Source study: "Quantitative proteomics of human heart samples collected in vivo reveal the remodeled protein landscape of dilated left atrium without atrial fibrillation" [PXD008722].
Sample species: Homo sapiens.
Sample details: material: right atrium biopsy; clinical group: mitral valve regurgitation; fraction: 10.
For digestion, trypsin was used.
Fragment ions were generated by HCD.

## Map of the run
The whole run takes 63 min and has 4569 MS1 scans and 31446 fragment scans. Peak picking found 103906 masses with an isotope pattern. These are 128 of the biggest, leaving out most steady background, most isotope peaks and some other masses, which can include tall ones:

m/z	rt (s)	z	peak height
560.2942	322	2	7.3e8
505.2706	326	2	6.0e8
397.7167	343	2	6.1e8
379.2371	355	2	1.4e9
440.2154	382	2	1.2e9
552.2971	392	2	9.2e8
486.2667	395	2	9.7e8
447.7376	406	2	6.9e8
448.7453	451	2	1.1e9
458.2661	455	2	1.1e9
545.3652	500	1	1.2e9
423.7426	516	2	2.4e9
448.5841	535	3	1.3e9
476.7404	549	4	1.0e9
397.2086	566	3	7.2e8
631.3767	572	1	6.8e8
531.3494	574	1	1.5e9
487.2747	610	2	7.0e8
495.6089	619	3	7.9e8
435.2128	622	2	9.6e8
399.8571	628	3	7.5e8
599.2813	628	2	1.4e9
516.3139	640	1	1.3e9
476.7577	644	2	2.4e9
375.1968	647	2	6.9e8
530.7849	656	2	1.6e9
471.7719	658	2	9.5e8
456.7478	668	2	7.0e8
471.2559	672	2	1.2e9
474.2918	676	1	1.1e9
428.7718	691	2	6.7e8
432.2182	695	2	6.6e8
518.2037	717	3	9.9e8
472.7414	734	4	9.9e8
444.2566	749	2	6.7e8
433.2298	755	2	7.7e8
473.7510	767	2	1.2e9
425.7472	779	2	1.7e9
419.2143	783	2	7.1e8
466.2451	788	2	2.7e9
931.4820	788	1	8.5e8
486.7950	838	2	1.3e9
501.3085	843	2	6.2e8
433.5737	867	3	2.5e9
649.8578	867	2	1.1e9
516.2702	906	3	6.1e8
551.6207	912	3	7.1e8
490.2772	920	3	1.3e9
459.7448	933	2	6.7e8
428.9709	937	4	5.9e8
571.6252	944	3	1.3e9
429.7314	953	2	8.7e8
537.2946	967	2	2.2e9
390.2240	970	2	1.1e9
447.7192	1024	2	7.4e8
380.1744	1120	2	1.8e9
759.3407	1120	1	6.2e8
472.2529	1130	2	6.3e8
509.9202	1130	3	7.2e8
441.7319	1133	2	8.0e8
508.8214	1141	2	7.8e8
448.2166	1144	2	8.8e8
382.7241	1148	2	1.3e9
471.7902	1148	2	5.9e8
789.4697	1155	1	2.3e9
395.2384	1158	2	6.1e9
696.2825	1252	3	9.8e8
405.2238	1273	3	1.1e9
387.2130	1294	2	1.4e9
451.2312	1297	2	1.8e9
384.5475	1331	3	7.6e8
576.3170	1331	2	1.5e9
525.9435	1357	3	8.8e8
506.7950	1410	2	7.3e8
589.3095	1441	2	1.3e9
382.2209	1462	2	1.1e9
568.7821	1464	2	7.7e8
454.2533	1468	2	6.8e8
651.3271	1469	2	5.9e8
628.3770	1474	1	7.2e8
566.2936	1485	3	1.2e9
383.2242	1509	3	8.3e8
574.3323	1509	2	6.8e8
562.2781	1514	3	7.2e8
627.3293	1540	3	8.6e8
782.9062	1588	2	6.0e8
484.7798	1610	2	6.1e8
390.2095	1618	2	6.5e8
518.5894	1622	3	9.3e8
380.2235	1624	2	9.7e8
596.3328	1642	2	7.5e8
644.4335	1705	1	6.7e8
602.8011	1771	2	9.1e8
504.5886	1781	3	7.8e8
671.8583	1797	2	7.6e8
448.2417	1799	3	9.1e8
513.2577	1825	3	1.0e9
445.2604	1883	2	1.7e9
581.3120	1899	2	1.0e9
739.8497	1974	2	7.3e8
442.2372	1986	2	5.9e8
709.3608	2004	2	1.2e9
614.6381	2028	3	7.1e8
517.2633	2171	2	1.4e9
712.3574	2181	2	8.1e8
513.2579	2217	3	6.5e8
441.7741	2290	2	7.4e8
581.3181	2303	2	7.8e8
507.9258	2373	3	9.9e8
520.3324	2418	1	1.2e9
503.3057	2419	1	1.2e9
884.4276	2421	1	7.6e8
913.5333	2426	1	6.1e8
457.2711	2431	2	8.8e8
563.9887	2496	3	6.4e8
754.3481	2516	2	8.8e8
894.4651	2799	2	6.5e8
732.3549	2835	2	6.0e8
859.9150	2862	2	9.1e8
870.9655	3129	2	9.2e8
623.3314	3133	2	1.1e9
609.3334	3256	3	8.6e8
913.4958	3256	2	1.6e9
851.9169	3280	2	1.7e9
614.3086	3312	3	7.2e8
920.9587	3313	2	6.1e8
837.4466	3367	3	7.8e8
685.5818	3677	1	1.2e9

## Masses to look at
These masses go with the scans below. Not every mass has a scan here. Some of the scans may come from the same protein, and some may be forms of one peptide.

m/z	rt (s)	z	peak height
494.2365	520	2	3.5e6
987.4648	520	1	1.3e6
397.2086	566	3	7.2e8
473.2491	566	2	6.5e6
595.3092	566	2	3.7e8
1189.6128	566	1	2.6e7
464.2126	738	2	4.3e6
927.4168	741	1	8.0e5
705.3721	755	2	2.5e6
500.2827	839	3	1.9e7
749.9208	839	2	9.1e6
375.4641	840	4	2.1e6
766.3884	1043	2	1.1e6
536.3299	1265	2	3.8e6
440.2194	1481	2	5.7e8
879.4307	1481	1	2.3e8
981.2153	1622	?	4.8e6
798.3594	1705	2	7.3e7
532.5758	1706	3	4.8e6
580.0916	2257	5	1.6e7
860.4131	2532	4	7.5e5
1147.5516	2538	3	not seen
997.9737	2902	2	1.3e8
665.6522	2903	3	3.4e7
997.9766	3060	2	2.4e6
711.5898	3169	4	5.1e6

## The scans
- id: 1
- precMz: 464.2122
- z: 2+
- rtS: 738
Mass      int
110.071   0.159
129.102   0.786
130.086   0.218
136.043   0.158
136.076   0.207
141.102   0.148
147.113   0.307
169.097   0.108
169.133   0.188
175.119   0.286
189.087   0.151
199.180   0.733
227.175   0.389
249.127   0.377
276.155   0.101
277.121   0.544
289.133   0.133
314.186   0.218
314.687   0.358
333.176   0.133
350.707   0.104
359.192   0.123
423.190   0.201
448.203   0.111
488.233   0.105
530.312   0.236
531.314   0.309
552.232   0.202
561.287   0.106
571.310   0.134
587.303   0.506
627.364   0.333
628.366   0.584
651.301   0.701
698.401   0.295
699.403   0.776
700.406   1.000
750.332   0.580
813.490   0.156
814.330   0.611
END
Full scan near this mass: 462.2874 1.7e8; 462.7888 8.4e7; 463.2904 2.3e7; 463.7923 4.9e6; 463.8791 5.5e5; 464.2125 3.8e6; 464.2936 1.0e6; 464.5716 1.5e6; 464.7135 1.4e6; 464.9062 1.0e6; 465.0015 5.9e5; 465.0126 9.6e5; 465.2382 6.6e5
Likeliest peptide: LM[Dioxidation]VEM[Oxidation]EK (90%)
Peaks accounted for: [(147.113, "y1 +K"), (276.155, "y2 +E"), (423.190, "y3 +M[Oxidation]"), (552.232, "y4 +E"), (651.301, "y5 +V"), (814.330, "y6 +M[Dioxidation]"), (277.121, "b2 +LM[Dioxidation]"), (129.102, "y1-H2O"), (130.086, "y1-NH3"), (359.192, "y3-CH4SO"), (488.233, "y4-CH4SO"), (587.303, "y5-CH4SO"), (750.332, "y6-CH4SO"), (249.127, "a2")]

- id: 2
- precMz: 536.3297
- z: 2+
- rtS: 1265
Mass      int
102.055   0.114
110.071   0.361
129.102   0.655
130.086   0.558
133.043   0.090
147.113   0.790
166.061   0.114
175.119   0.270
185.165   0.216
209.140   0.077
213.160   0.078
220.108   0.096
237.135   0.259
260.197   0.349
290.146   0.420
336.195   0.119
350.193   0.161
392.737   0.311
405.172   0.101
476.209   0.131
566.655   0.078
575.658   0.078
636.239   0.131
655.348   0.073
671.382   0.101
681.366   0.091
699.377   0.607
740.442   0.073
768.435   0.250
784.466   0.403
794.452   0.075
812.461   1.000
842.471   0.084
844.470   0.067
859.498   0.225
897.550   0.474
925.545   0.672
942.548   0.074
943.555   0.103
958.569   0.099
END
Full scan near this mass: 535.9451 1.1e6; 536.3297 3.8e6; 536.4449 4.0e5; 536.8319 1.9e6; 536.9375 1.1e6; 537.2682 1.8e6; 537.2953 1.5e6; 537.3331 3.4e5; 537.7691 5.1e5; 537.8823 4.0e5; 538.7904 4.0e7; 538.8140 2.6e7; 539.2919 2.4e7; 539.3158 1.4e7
Likeliest peptide: LVDRNTLLK (99%)
Peaks accounted for: [(147.113, "y1 +K"), (260.197, "y2 +L"), (859.498, "y7"), (958.569, "y8 +V"), (213.160, "b2 +LV"), (699.377, "b6"), (350.193, "b6(2+)"), (812.461, "b7 +L"), (925.545, "b8 +L"), (129.102, "y1-H2O"), (130.086, "y1-NH3"), (842.471, "y7-NH3"), (681.366, "b6-H2O"), (794.452, "b7-H2O"), (185.165, "a2"), (671.382, "a6"), (784.466, "a7"), (897.550, "a8")]

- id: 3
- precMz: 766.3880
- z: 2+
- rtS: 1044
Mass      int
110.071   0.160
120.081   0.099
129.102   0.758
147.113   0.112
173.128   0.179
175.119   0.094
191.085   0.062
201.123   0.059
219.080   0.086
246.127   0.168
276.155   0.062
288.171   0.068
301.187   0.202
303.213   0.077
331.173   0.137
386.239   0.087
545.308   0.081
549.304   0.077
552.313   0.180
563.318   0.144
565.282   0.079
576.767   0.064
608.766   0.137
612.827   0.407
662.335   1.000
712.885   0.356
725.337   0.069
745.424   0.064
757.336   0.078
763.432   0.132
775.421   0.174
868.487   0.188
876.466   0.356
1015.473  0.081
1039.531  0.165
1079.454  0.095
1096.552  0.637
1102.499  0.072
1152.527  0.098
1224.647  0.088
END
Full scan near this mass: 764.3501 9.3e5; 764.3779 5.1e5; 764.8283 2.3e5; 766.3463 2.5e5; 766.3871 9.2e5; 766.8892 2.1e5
Likeliest peptide: SIKGYTLP[Oxidation]PHC[Carbamidomethyl]SR (30%) or SIKGYTLPP[Oxidation]HC[Carbamidomethyl]SR (30%) or SIKGYTLPPH[Oxidation]C[Carbamidomethyl]SR (10%)
These differ only in where the modification sits.
Fragments explained for the leading candidate: [(175.119, "y1 +R"), (201.123, "b2 +SI"), (386.239, "b4 +KG"), (549.304, "b5 +Y"), (763.432, "b7 +TL"), (745.424, "b7-H2O"), (173.128, "a2"), (110.071, "Imm-H")]

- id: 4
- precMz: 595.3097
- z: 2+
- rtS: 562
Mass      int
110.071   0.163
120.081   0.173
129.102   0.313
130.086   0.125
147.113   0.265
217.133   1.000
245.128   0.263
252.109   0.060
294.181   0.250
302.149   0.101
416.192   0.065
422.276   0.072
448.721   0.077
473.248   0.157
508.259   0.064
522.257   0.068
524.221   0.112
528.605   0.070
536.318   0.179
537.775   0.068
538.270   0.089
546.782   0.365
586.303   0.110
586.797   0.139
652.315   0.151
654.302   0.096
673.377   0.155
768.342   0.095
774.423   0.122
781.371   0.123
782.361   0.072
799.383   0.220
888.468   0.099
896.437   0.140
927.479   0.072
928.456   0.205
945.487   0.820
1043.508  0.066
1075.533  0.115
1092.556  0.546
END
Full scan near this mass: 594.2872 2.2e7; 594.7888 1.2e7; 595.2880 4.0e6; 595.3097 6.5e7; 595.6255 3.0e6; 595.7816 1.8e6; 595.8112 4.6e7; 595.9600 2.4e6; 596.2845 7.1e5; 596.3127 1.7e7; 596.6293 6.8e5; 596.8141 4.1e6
Likeliest peptide: PFGNTHNKFK (99%)
Peaks accounted for: [(147.113, "y1 +K"), (294.181, "y2 +F"), (422.276, "y3 +K"), (536.318, "y4 +N"), (673.377, "y5 +H"), (774.423, "y6 +T"), (888.468, "y7 +N"), (945.487, "y8 +G"), (473.248, "y8(2+)"), (1092.556, "y9 +F"), (546.782, "y9(2+)"), (245.128, "b2 +PF"), (302.149, "b3 +G"), (416.192, "b4 +N"), (654.302, "b6 +TH"), (768.342, "b7 +N"), (896.437, "b8 +K"), (448.721, "b8(2+)"), (1043.508, "b9 +F"), (522.257, "b9(2+)"), (129.102, "y1-H2O"), (130.086, "y1-NH3"), (927.479, "y8-H2O"), (928.456, "y8-NH3"), (1075.533, "y9-NH3"), (537.775, "y9-H2O(2+)"), (538.270, "y9-NH3(2+)"), (217.133, "a2"), (586.303, "parent-H2O(2+)"), (586.797, "parent-NH3(2+)"), (252.109, "internal HN"), (110.071, "Imm-H"), (120.081, "Imm-F")]

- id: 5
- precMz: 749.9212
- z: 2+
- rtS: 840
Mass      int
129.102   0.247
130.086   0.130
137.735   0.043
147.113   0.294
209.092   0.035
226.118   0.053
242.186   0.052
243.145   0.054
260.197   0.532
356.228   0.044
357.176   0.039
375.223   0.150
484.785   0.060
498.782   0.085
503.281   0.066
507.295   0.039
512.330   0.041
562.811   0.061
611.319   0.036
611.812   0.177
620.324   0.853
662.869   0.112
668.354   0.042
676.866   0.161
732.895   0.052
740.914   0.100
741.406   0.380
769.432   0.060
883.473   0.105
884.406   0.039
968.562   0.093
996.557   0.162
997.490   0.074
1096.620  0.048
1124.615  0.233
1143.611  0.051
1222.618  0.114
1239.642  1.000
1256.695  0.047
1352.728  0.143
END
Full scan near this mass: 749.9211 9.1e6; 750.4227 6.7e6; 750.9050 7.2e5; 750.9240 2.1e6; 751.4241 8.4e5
Likeliest peptide: NKIREQNLQDIK (99%)
Peaks accounted for: [(147.113, "y1 +K"), (260.197, "y2 +I"), (375.223, "y3 +D"), (503.281, "y4 +Q"), (1143.611, "y9"), (1256.695, "y10 +I"), (243.145, "b2 +NK"), (356.228, "b3 +I"), (512.330, "b4 +R"), (769.432, "b6 +EQ"), (883.473, "b7 +N"), (996.557, "b8 +L"), (498.782, "b8(2+)"), (1124.615, "b9 +Q"), (562.811, "b9(2+)"), (1239.642, "b10 +D"), (620.324, "b10(2+)"), (1352.728, "b11 +I"), (676.866, "b11(2+)"), (129.102, "y1-H2O"), (130.086, "y1-NH3"), (242.186, "y2-H2O"), (226.118, "b2-NH3"), (1222.618, "b10-NH3"), (611.319, "b10-H2O(2+)"), (611.812, "b10-NH3(2+)"), (668.354, "b11-NH3(2+)"), (968.562, "a8"), (1096.620, "a9"), (740.914, "parent-H2O(2+)"), (741.406, "parent-NH3(2+)"), (357.176, "internal LQD")]

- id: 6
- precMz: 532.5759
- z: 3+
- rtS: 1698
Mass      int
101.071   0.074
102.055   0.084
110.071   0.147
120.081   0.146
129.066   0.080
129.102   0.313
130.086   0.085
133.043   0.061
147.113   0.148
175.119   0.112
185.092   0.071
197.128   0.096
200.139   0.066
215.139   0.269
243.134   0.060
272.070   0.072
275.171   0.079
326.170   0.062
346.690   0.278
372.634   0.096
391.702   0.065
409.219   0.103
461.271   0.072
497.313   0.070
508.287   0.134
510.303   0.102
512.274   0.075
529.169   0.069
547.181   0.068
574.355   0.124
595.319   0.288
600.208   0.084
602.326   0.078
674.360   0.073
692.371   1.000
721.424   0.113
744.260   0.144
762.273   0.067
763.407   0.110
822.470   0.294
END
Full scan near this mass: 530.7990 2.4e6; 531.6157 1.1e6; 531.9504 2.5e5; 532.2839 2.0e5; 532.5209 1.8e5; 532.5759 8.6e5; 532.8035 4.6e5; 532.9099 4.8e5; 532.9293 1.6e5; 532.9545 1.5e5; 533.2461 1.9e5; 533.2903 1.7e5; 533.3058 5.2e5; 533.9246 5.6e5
Likeliest peptide: EC[Carbamidomethyl]EQAGSAAPSVFSR (99%)
Peaks accounted for: [(175.119, "y1 +R"), (409.219, "y3 +FS"), (508.287, "y4 +V"), (595.319, "y5 +S"), (692.371, "y6 +P"), (346.690, "y6(2+)"), (763.407, "y7 +A"), (547.181, "b4"), (762.273, "b7 +AGS"), (674.360, "y6-H2O"), (272.070, "b2-H2O"), (529.169, "b4-H2O"), (600.208, "b5-H2O"), (744.260, "b7-H2O"), (102.055, "a1"), (129.066, "internal AG"), (185.092, "internal PS"), (101.071, "Imm-Q"), (120.081, "Imm-F"), (133.043, "Imm-C(cam)")]

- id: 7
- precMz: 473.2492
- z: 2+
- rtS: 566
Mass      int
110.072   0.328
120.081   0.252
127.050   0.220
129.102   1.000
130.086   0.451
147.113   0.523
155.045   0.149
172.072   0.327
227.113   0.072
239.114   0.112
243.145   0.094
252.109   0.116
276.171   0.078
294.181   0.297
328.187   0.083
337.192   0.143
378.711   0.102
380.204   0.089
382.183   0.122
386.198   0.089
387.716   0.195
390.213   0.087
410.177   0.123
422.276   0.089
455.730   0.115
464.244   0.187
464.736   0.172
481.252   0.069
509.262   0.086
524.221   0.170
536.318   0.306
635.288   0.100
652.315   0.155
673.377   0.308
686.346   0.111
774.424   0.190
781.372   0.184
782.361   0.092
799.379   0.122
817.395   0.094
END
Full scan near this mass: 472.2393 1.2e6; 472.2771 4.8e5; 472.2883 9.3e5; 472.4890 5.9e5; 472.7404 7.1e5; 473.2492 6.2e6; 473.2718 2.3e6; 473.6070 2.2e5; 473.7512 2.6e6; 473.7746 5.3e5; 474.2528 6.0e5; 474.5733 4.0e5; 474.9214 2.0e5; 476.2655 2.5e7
Compared with scan 4, this peptide measures about 244.12 Da lighter. The two peak together, so the shorter may have broken off the longer in the ion source. Shared peaks include that scan's y1, y2, y3, y4, y5 and y6. Moved by the same mass: that scan's b4 to 172.072 (b2 here), b6 to 410.177 (b4 here), b7 to 524.221 (b5 here), b8 to 652.315 (b6 here), b9 to 799.379 (b7 here).
Likeliest peptide: GNTHNKFK (99%)
Peaks accounted for: [(147.113, "y1 +K"), (294.181, "y2 +F"), (422.276, "y3 +K"), (536.318, "y4 +N"), (673.377, "y5 +H"), (337.192, "y5(2+)"), (774.424, "y6 +T"), (387.716, "y6(2+)"), (172.072, "b2 +GN"), (410.177, "b4 +TH"), (524.221, "b5 +N"), (652.315, "b6 +K"), (799.379, "b7 +F"), (129.102, "y1-H2O"), (130.086, "y1-NH3"), (276.171, "y2-H2O"), (378.711, "y6-H2O(2+)"), (155.045, "b2-NH3"), (635.288, "b6-NH3"), (781.372, "b7-H2O"), (782.361, "b7-NH3"), (382.183, "a4"), (464.244, "parent-H2O(2+)"), (464.736, "parent-NH3(2+)"), (239.114, "internal TH"), (243.145, "internal NK"), (252.109, "internal HN"), (380.204, "internal HNK"), (390.213, "internal NKF"), (481.252, "internal THNK"), (110.072, "Imm-H"), (120.081, "Imm-F")]

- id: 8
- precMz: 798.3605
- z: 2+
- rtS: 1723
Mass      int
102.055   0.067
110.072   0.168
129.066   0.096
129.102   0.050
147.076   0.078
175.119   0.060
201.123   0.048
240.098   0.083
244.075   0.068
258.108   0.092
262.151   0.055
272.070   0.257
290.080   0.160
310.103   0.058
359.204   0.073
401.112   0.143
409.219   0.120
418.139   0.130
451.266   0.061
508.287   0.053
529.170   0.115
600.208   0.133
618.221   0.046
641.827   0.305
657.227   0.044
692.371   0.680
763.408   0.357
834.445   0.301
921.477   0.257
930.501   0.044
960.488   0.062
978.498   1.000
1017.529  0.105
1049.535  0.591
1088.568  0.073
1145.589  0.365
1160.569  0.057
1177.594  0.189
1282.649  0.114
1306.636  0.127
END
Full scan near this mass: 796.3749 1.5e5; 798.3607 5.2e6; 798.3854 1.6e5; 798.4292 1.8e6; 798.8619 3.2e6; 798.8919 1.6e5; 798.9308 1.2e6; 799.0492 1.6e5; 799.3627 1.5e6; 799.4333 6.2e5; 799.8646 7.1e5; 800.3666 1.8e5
The same neutral mass as scan 6, at another charge and at about the same time. Shared peaks include scan 6's y1, y3, y4, y6 and y7.
Likeliest peptide: EC[Carbamidomethyl]EQAGSAAPSVFSR (99%)
Peaks accounted for: [(175.119, "y1 +R"), (262.151, "y2 +S"), (409.219, "y3 +F"), (508.287, "y4 +V"), (692.371, "y6 +PS"), (763.408, "y7 +A"), (834.445, "y8 +A"), (921.477, "y9 +S"), (978.498, "y10 +G"), (1049.535, "y11 +A"), (1177.594, "y12 +Q"), (1306.636, "y13 +E"), (290.080, "b2 +EC[Carbamidomethyl]"), (618.221, "b5 +EQA"), (960.488, "y10-H2O"), (1160.569, "y12-NH3"), (272.070, "b2-H2O"), (401.112, "b3-H2O"), (529.170, "b4-H2O"), (600.208, "b5-H2O"), (657.227, "b6-H2O"), (102.055, "a1"), (129.066, "internal AG"), (240.098, "internal EQ-H2O"), (258.108, "internal EQ"), (418.139, "internal C[Carbamidomethyl]EQ")]

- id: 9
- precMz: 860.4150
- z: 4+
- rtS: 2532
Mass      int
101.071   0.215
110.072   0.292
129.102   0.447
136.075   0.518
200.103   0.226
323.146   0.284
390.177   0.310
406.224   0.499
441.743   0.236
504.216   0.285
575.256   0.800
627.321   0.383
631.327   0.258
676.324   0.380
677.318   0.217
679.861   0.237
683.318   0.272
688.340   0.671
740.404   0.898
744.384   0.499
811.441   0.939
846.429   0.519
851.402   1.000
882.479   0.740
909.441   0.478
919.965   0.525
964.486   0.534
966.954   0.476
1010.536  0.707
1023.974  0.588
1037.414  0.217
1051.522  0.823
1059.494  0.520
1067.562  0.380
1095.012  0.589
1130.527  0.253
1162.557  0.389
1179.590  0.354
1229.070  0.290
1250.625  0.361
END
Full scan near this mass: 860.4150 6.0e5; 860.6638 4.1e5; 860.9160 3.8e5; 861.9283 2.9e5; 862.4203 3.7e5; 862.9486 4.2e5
Likeliest peptide: RAEVNGLAAQGKYEGSGEDGGAAAQSLYIANHAY (99%)
Peaks accounted for: [(390.177, "y3 +HAY"), (504.216, "y4 +N"), (575.256, "y5 +A"), (688.340, "y6 +I"), (851.402, "y7 +Y"), (964.486, "y8 +L"), (1051.522, "y9 +S"), (1250.625, "y11 +AQ"), (627.321, "b6"), (740.404, "b7 +L"), (811.441, "b8 +A"), (406.224, "b8(2+)"), (882.479, "b9 +A"), (441.743, "b9(2+)"), (1010.536, "b10 +Q"), (1067.562, "b11 +G"), (679.861, "b13(2+) +KY"), (744.384, "b14(2+) +E"), (909.441, "b18(2+)"), (966.954, "b19(2+) +D"), (1023.974, "b21(2+) +GG"), (1059.494, "b22(2+) +A"), (1095.012, "b23(2+) +A"), (1130.527, "b24(2+) +A"), (1162.557, "y10-NH3"), (1229.070, "b26-H2O(2+)"), (200.103, "internal AQ"), (323.146, "internal ANH"), (101.071, "Imm-Q"), (110.072, "Imm-H"), (136.075, "Imm-Y")]

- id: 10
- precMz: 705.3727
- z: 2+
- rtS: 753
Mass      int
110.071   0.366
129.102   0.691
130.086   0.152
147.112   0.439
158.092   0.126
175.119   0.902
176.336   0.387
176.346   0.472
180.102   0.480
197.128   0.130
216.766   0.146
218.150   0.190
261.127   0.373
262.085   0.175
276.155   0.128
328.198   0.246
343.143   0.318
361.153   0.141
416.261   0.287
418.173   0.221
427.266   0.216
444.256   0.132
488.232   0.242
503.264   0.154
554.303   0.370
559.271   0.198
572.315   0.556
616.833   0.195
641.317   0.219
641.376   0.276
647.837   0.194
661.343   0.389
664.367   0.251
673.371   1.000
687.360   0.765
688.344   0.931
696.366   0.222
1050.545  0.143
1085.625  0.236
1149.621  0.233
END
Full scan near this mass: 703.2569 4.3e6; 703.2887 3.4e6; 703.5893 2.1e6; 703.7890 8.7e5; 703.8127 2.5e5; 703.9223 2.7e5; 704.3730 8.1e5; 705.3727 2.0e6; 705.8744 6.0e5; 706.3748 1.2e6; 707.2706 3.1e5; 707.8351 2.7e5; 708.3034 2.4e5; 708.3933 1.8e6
Likeliest peptide: LM[Oxidation]VEM[Oxidation]EKKLEK (90%)
Peaks accounted for: [(147.112, "y1 +K"), (276.155, "y2 +E"), (1050.545, "y8"), (1149.621, "y9 +V"), (261.127, "b2 +LM[Oxidation]"), (129.102, "y1-H2O"), (130.086, "y1-NH3"), (1085.625, "y9-CH4SO"), (197.128, "b2-CH4SO"), (673.371, "parent-CH4SO(2+)"), (696.366, "parent-H2O(2+)")]

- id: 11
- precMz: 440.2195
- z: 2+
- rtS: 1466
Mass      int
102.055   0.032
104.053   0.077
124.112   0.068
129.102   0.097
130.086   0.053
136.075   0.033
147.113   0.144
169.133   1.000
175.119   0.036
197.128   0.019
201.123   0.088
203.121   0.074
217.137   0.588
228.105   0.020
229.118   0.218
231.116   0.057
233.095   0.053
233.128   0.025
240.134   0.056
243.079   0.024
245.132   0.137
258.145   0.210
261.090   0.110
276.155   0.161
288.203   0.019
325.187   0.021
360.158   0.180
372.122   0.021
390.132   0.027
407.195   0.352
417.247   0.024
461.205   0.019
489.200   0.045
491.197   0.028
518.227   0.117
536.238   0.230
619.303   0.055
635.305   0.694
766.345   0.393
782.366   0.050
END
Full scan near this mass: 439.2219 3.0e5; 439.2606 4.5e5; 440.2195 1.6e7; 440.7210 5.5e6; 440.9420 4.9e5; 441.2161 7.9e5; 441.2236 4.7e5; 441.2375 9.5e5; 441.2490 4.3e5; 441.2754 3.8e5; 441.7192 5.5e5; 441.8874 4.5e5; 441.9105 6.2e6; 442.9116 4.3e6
Compared with scan 1, the neutral mass is about 47.99 Da lighter. Shared peaks include that scan's y1 and y2. Shifted by that mass: scan 1's y6 to 766.345.
Likeliest peptide: LMVEMEK (99%)
Peaks accounted for: [(147.113, "y1 +K"), (276.155, "y2 +E"), (407.195, "y3 +M"), (536.238, "y4 +E"), (635.305, "y5 +V"), (766.345, "y6 +M"), (245.132, "b2 +LM"), (129.102, "y1-H2O"), (130.086, "y1-NH3"), (258.145, "y2-H2O"), (518.227, "y4-H2O"), (217.137, "a2"), (201.123, "internal VE-CO"), (203.121, "internal MV-CO"), (229.118, "internal VE"), (231.116, "internal MV"), (233.095, "internal EM-CO"), (243.079, "internal EM-H2O"), (261.090, "internal EM"), (360.158, "internal MVE"), (372.122, "internal EME-H2O"), (390.132, "internal EME"), (489.200, "internal VEME"), (491.197, "internal MVEM"), (102.055, "Imm-E"), (104.053, "Imm-M")]

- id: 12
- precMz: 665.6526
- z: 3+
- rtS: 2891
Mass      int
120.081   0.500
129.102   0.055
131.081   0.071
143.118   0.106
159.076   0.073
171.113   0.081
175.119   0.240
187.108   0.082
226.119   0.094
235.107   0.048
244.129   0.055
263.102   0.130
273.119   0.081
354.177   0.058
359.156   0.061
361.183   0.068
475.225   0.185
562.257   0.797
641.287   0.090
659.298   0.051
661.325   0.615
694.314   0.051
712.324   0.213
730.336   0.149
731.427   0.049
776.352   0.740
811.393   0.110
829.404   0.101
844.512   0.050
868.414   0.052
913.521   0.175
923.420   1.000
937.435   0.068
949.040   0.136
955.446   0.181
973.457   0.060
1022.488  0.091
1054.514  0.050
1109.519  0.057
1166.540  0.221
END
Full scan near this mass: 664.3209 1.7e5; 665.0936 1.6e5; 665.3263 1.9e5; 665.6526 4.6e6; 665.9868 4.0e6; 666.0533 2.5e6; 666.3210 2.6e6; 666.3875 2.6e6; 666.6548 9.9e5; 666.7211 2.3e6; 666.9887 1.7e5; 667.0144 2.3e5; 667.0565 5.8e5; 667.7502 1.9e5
Likeliest peptide: GTGGVDTAAVGSVFDVSNADR (99%)
Peaks accounted for: [(175.119, "y1 +R"), (361.183, "y3 +AD"), (475.225, "y4 +N"), (562.257, "y5 +S"), (661.325, "y6 +V"), (776.352, "y7 +D"), (923.420, "y8 +F"), (1022.488, "y9 +V"), (1109.519, "y10 +S"), (1166.540, "y11 +G"), (159.076, "b2 +GT"), (273.119, "b4 +GG"), (659.298, "b8"), (730.336, "b9 +A"), (829.404, "b10 +V"), (973.457, "b12 +GS"), (354.177, "b5-H2O"), (641.287, "b8-H2O"), (712.324, "b9-H2O"), (811.393, "b10-H2O"), (868.414, "b11-H2O"), (955.446, "b12-H2O"), (1054.514, "b13-H2O"), (131.081, "a2"), (143.118, "internal AV-CO"), (171.113, "internal AV"), (187.108, "internal SV"), (226.119, "internal TAA-H2O"), (235.107, "internal FD-CO"), (244.129, "internal TAA"), (263.102, "internal FD"), (359.156, "internal DTAA"), (120.081, "Imm-F")]

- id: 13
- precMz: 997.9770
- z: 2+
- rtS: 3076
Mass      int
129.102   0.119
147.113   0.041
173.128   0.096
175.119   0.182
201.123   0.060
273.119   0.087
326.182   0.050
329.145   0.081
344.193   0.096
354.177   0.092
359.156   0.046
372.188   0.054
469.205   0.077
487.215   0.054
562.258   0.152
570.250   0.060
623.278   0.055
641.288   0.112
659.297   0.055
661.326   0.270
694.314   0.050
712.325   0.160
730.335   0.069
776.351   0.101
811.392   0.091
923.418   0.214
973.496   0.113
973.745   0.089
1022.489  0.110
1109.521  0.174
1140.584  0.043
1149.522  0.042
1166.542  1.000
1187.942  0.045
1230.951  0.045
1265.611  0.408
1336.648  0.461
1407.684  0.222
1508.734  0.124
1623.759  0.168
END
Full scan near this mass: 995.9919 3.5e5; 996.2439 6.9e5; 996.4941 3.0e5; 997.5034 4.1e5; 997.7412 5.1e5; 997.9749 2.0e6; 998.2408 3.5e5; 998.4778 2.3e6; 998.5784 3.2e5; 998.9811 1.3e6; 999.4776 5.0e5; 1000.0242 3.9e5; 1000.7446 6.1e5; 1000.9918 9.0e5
The same neutral mass as scan 12, at another charge, but 3 min later. Recurring here: scan 12's y1, y5, y6, y7, y8, y9, y10 and y11.
Likeliest peptide: GTGGVDTAAVGSVFDVSNADR (99%)
Peaks accounted for: [(175.119, "y1 +R"), (562.258, "y5"), (661.326, "y6 +V"), (776.351, "y7 +D"), (923.418, "y8 +F"), (1022.489, "y9 +V"), (1109.521, "y10 +S"), (1166.542, "y11 +G"), (1265.611, "y12 +V"), (1336.648, "y13 +A"), (1407.684, "y14 +A"), (1508.734, "y15 +T"), (1623.759, "y16 +D"), (273.119, "b4"), (372.188, "b5 +V"), (487.215, "b6 +D"), (659.297, "b8 +TA"), (730.335, "b9 +A"), (1149.522, "y11-NH3"), (354.177, "b5-H2O"), (469.205, "b6-H2O"), (570.250, "b7-H2O"), (641.288, "b8-H2O"), (712.325, "b9-H2O"), (811.392, "b10-H2O"), (344.193, "a5"), (329.145, "internal GGVD"), (359.156, "internal DTAA")]

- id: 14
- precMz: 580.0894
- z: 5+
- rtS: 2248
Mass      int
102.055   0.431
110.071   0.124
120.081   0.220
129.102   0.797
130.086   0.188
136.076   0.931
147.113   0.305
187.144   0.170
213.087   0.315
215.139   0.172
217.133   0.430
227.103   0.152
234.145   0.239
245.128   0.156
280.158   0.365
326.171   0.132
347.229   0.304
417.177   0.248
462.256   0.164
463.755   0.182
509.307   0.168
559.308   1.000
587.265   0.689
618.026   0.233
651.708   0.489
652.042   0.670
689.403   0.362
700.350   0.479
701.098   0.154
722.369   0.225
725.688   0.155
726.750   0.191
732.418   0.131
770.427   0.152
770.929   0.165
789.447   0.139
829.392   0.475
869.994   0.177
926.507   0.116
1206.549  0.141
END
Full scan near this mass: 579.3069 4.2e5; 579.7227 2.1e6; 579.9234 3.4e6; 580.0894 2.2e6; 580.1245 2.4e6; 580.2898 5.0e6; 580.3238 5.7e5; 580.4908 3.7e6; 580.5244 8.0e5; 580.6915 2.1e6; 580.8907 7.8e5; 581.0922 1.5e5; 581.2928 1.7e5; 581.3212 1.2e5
Likeliest peptide: PFGN[Deamidated]THNKFKLNYKPEEEYPDLSK (60%) or PFGNTHNKFKLN[Deamidated]YKPEEEYPDLSK (15%) or PFGNTHN[Deamidated]KFKLNYKPEEEYPDLSK (10%)
These differ only in where the modification sits.
Fragments explained for the leading candidate: [(147.113, "y1 +K"), (234.145, "y2 +S"), (347.229, "y3 +L"), (462.256, "y4 +D"), (559.308, "y5 +P"), (280.158, "y5(2+)"), (722.369, "y6 +Y"), (1206.549, "y10"), (245.128, "b2 +PF"), (417.177, "b4 +GN[Deamidated]"), (725.688, "b18(3+)"), (129.102, "y1-H2O"), (130.086, "y1-NH3"), (217.133, "a2"), (213.087, "internal PD"), (227.103, "internal PE"), (326.171, "internal PDL"), (102.055, "Imm-E"), (110.071, "Imm-H"), (120.081, "Imm-F"), (136.076, "Imm-Y")]

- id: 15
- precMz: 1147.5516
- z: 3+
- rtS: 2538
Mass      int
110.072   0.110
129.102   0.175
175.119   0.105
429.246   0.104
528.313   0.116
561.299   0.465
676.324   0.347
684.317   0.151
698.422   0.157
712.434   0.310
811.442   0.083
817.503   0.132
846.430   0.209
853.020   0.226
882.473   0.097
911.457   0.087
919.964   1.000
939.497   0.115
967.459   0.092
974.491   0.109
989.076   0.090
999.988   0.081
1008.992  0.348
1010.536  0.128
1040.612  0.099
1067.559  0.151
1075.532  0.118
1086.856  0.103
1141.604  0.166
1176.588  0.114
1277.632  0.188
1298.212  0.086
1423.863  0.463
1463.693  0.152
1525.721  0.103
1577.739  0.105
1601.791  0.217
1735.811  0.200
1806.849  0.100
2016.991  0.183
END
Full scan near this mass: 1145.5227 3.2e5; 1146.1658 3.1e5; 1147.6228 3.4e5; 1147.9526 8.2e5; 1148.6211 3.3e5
Likeliest peptide: RAEVNGLAAQGKYEGSGEDGGAAAQSLYIANHAY as its M+2 isotope (55%)
Peaks accounted for: [(811.442, "b8"), (882.473, "b9 +A"), (1010.536, "b10 +Q"), (1067.559, "b11 +G"), (110.072, "Imm-H")]

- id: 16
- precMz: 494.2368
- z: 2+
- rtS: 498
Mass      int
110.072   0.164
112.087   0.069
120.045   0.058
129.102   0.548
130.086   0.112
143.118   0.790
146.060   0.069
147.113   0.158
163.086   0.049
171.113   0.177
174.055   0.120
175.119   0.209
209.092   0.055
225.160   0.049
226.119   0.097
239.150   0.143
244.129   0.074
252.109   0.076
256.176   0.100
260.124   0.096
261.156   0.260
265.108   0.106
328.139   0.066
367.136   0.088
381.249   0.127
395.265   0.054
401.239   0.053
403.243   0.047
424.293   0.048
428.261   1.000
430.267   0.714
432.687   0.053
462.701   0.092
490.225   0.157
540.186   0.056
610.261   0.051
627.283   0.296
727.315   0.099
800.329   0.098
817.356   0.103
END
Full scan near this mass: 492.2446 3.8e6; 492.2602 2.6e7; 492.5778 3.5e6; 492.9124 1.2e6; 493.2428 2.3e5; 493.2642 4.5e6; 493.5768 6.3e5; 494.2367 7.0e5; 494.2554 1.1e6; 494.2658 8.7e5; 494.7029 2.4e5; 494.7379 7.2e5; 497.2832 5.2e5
Likeliest peptide: GIW[Trp->Kynurenin]HNDNK (90%)
Peaks accounted for: [(147.113, "y1 +K"), (261.156, "y2 +N"), (490.225, "y4 +ND"), (627.283, "y5 +H"), (817.356, "y6 +W[Trp->Kynurenin]"), (171.113, "b2 +GI"), (727.315, "b6"), (129.102, "y1-H2O"), (130.086, "y1-NH3"), (244.129, "y2-NH3"), (610.261, "y5-NH3"), (800.329, "y6-NH3"), (143.118, "a2"), (367.136, "internal HND"), (110.072, "Imm-H")]

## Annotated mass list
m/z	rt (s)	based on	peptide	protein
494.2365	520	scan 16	GIW[Trp->Kynurenin]HNDNK	CKM (or a close relative)
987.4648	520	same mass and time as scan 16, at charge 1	GIW[Trp->Kynurenin]HNDNK	CKM (or a close relative)
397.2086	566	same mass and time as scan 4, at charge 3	PFGNTHNKFK	CKM
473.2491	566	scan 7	GNTHNKFK	CKM
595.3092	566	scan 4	PFGNTHNKFK	CKM
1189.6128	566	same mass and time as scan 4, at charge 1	PFGNTHNKFK	CKM
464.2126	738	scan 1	LM[Dioxidation]VEM[Oxidation]EK	CKM
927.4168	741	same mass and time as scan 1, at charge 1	LM[Dioxidation]VEM[Oxidation]EK	CKM
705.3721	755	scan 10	LM[Oxidation]VEM[Oxidation]EKKLEK	CKM
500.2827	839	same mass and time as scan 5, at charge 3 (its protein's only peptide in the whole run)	NKIREQNLQDIK	ADD1 (rests on one peptide)
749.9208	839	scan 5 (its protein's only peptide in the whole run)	NKIREQNLQDIK	ADD1 (rests on one peptide)
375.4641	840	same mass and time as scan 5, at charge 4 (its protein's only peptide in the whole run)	NKIREQNLQDIK	ADD1 (rests on one peptide)
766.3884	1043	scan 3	SIKGYTLP[Oxidation]PHC[Carbamidomethyl]SR (only a guess)	CKM, if the peptide is right
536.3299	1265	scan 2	LVDRNTLLK	CARS1
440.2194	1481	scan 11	LMVEMEK	CKM
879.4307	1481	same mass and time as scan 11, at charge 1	LMVEMEK	CKM
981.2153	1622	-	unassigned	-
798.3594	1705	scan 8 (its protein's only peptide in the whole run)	EC[Carbamidomethyl]EQAGSAAPSVFSR	MUSTN1 (rests on one peptide)
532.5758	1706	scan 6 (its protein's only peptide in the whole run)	EC[Carbamidomethyl]EQAGSAAPSVFSR	MUSTN1 (rests on one peptide)
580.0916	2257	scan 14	PFGN[Deamidated]THNKFKLNYKPEEEYPDLSK (site uncertain)	CKM
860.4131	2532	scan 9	RAEVNGLAAQGKYEGSGEDGGAAAQSLYIANHAY	ALDOC
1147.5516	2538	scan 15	RAEVNGLAAQGKYEGSGEDGGAAAQSLYIANHAY as its M+2 isotope (uncertain)	ALDOC, if the peptide is right
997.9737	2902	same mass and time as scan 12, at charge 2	GTGGVDTAAVGSVFDVSNADR	CKM
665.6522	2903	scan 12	GTGGVDTAAVGSVFDVSNADR	CKM
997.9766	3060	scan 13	GTGGVDTAAVGSVFDVSNADR	CKM
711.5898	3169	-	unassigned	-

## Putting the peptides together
- Scans 1, 4, 7, 10, 11, 12, 13, 14 and 16: 7 peptides of Creatine kinase M-type (CKM, P06732). These scans cover residues 2-25, 216-223, 321-341 and 359-369 of its 381 residues. 1 of the peptides could also come from a close relative. Scan 3 may belong here too.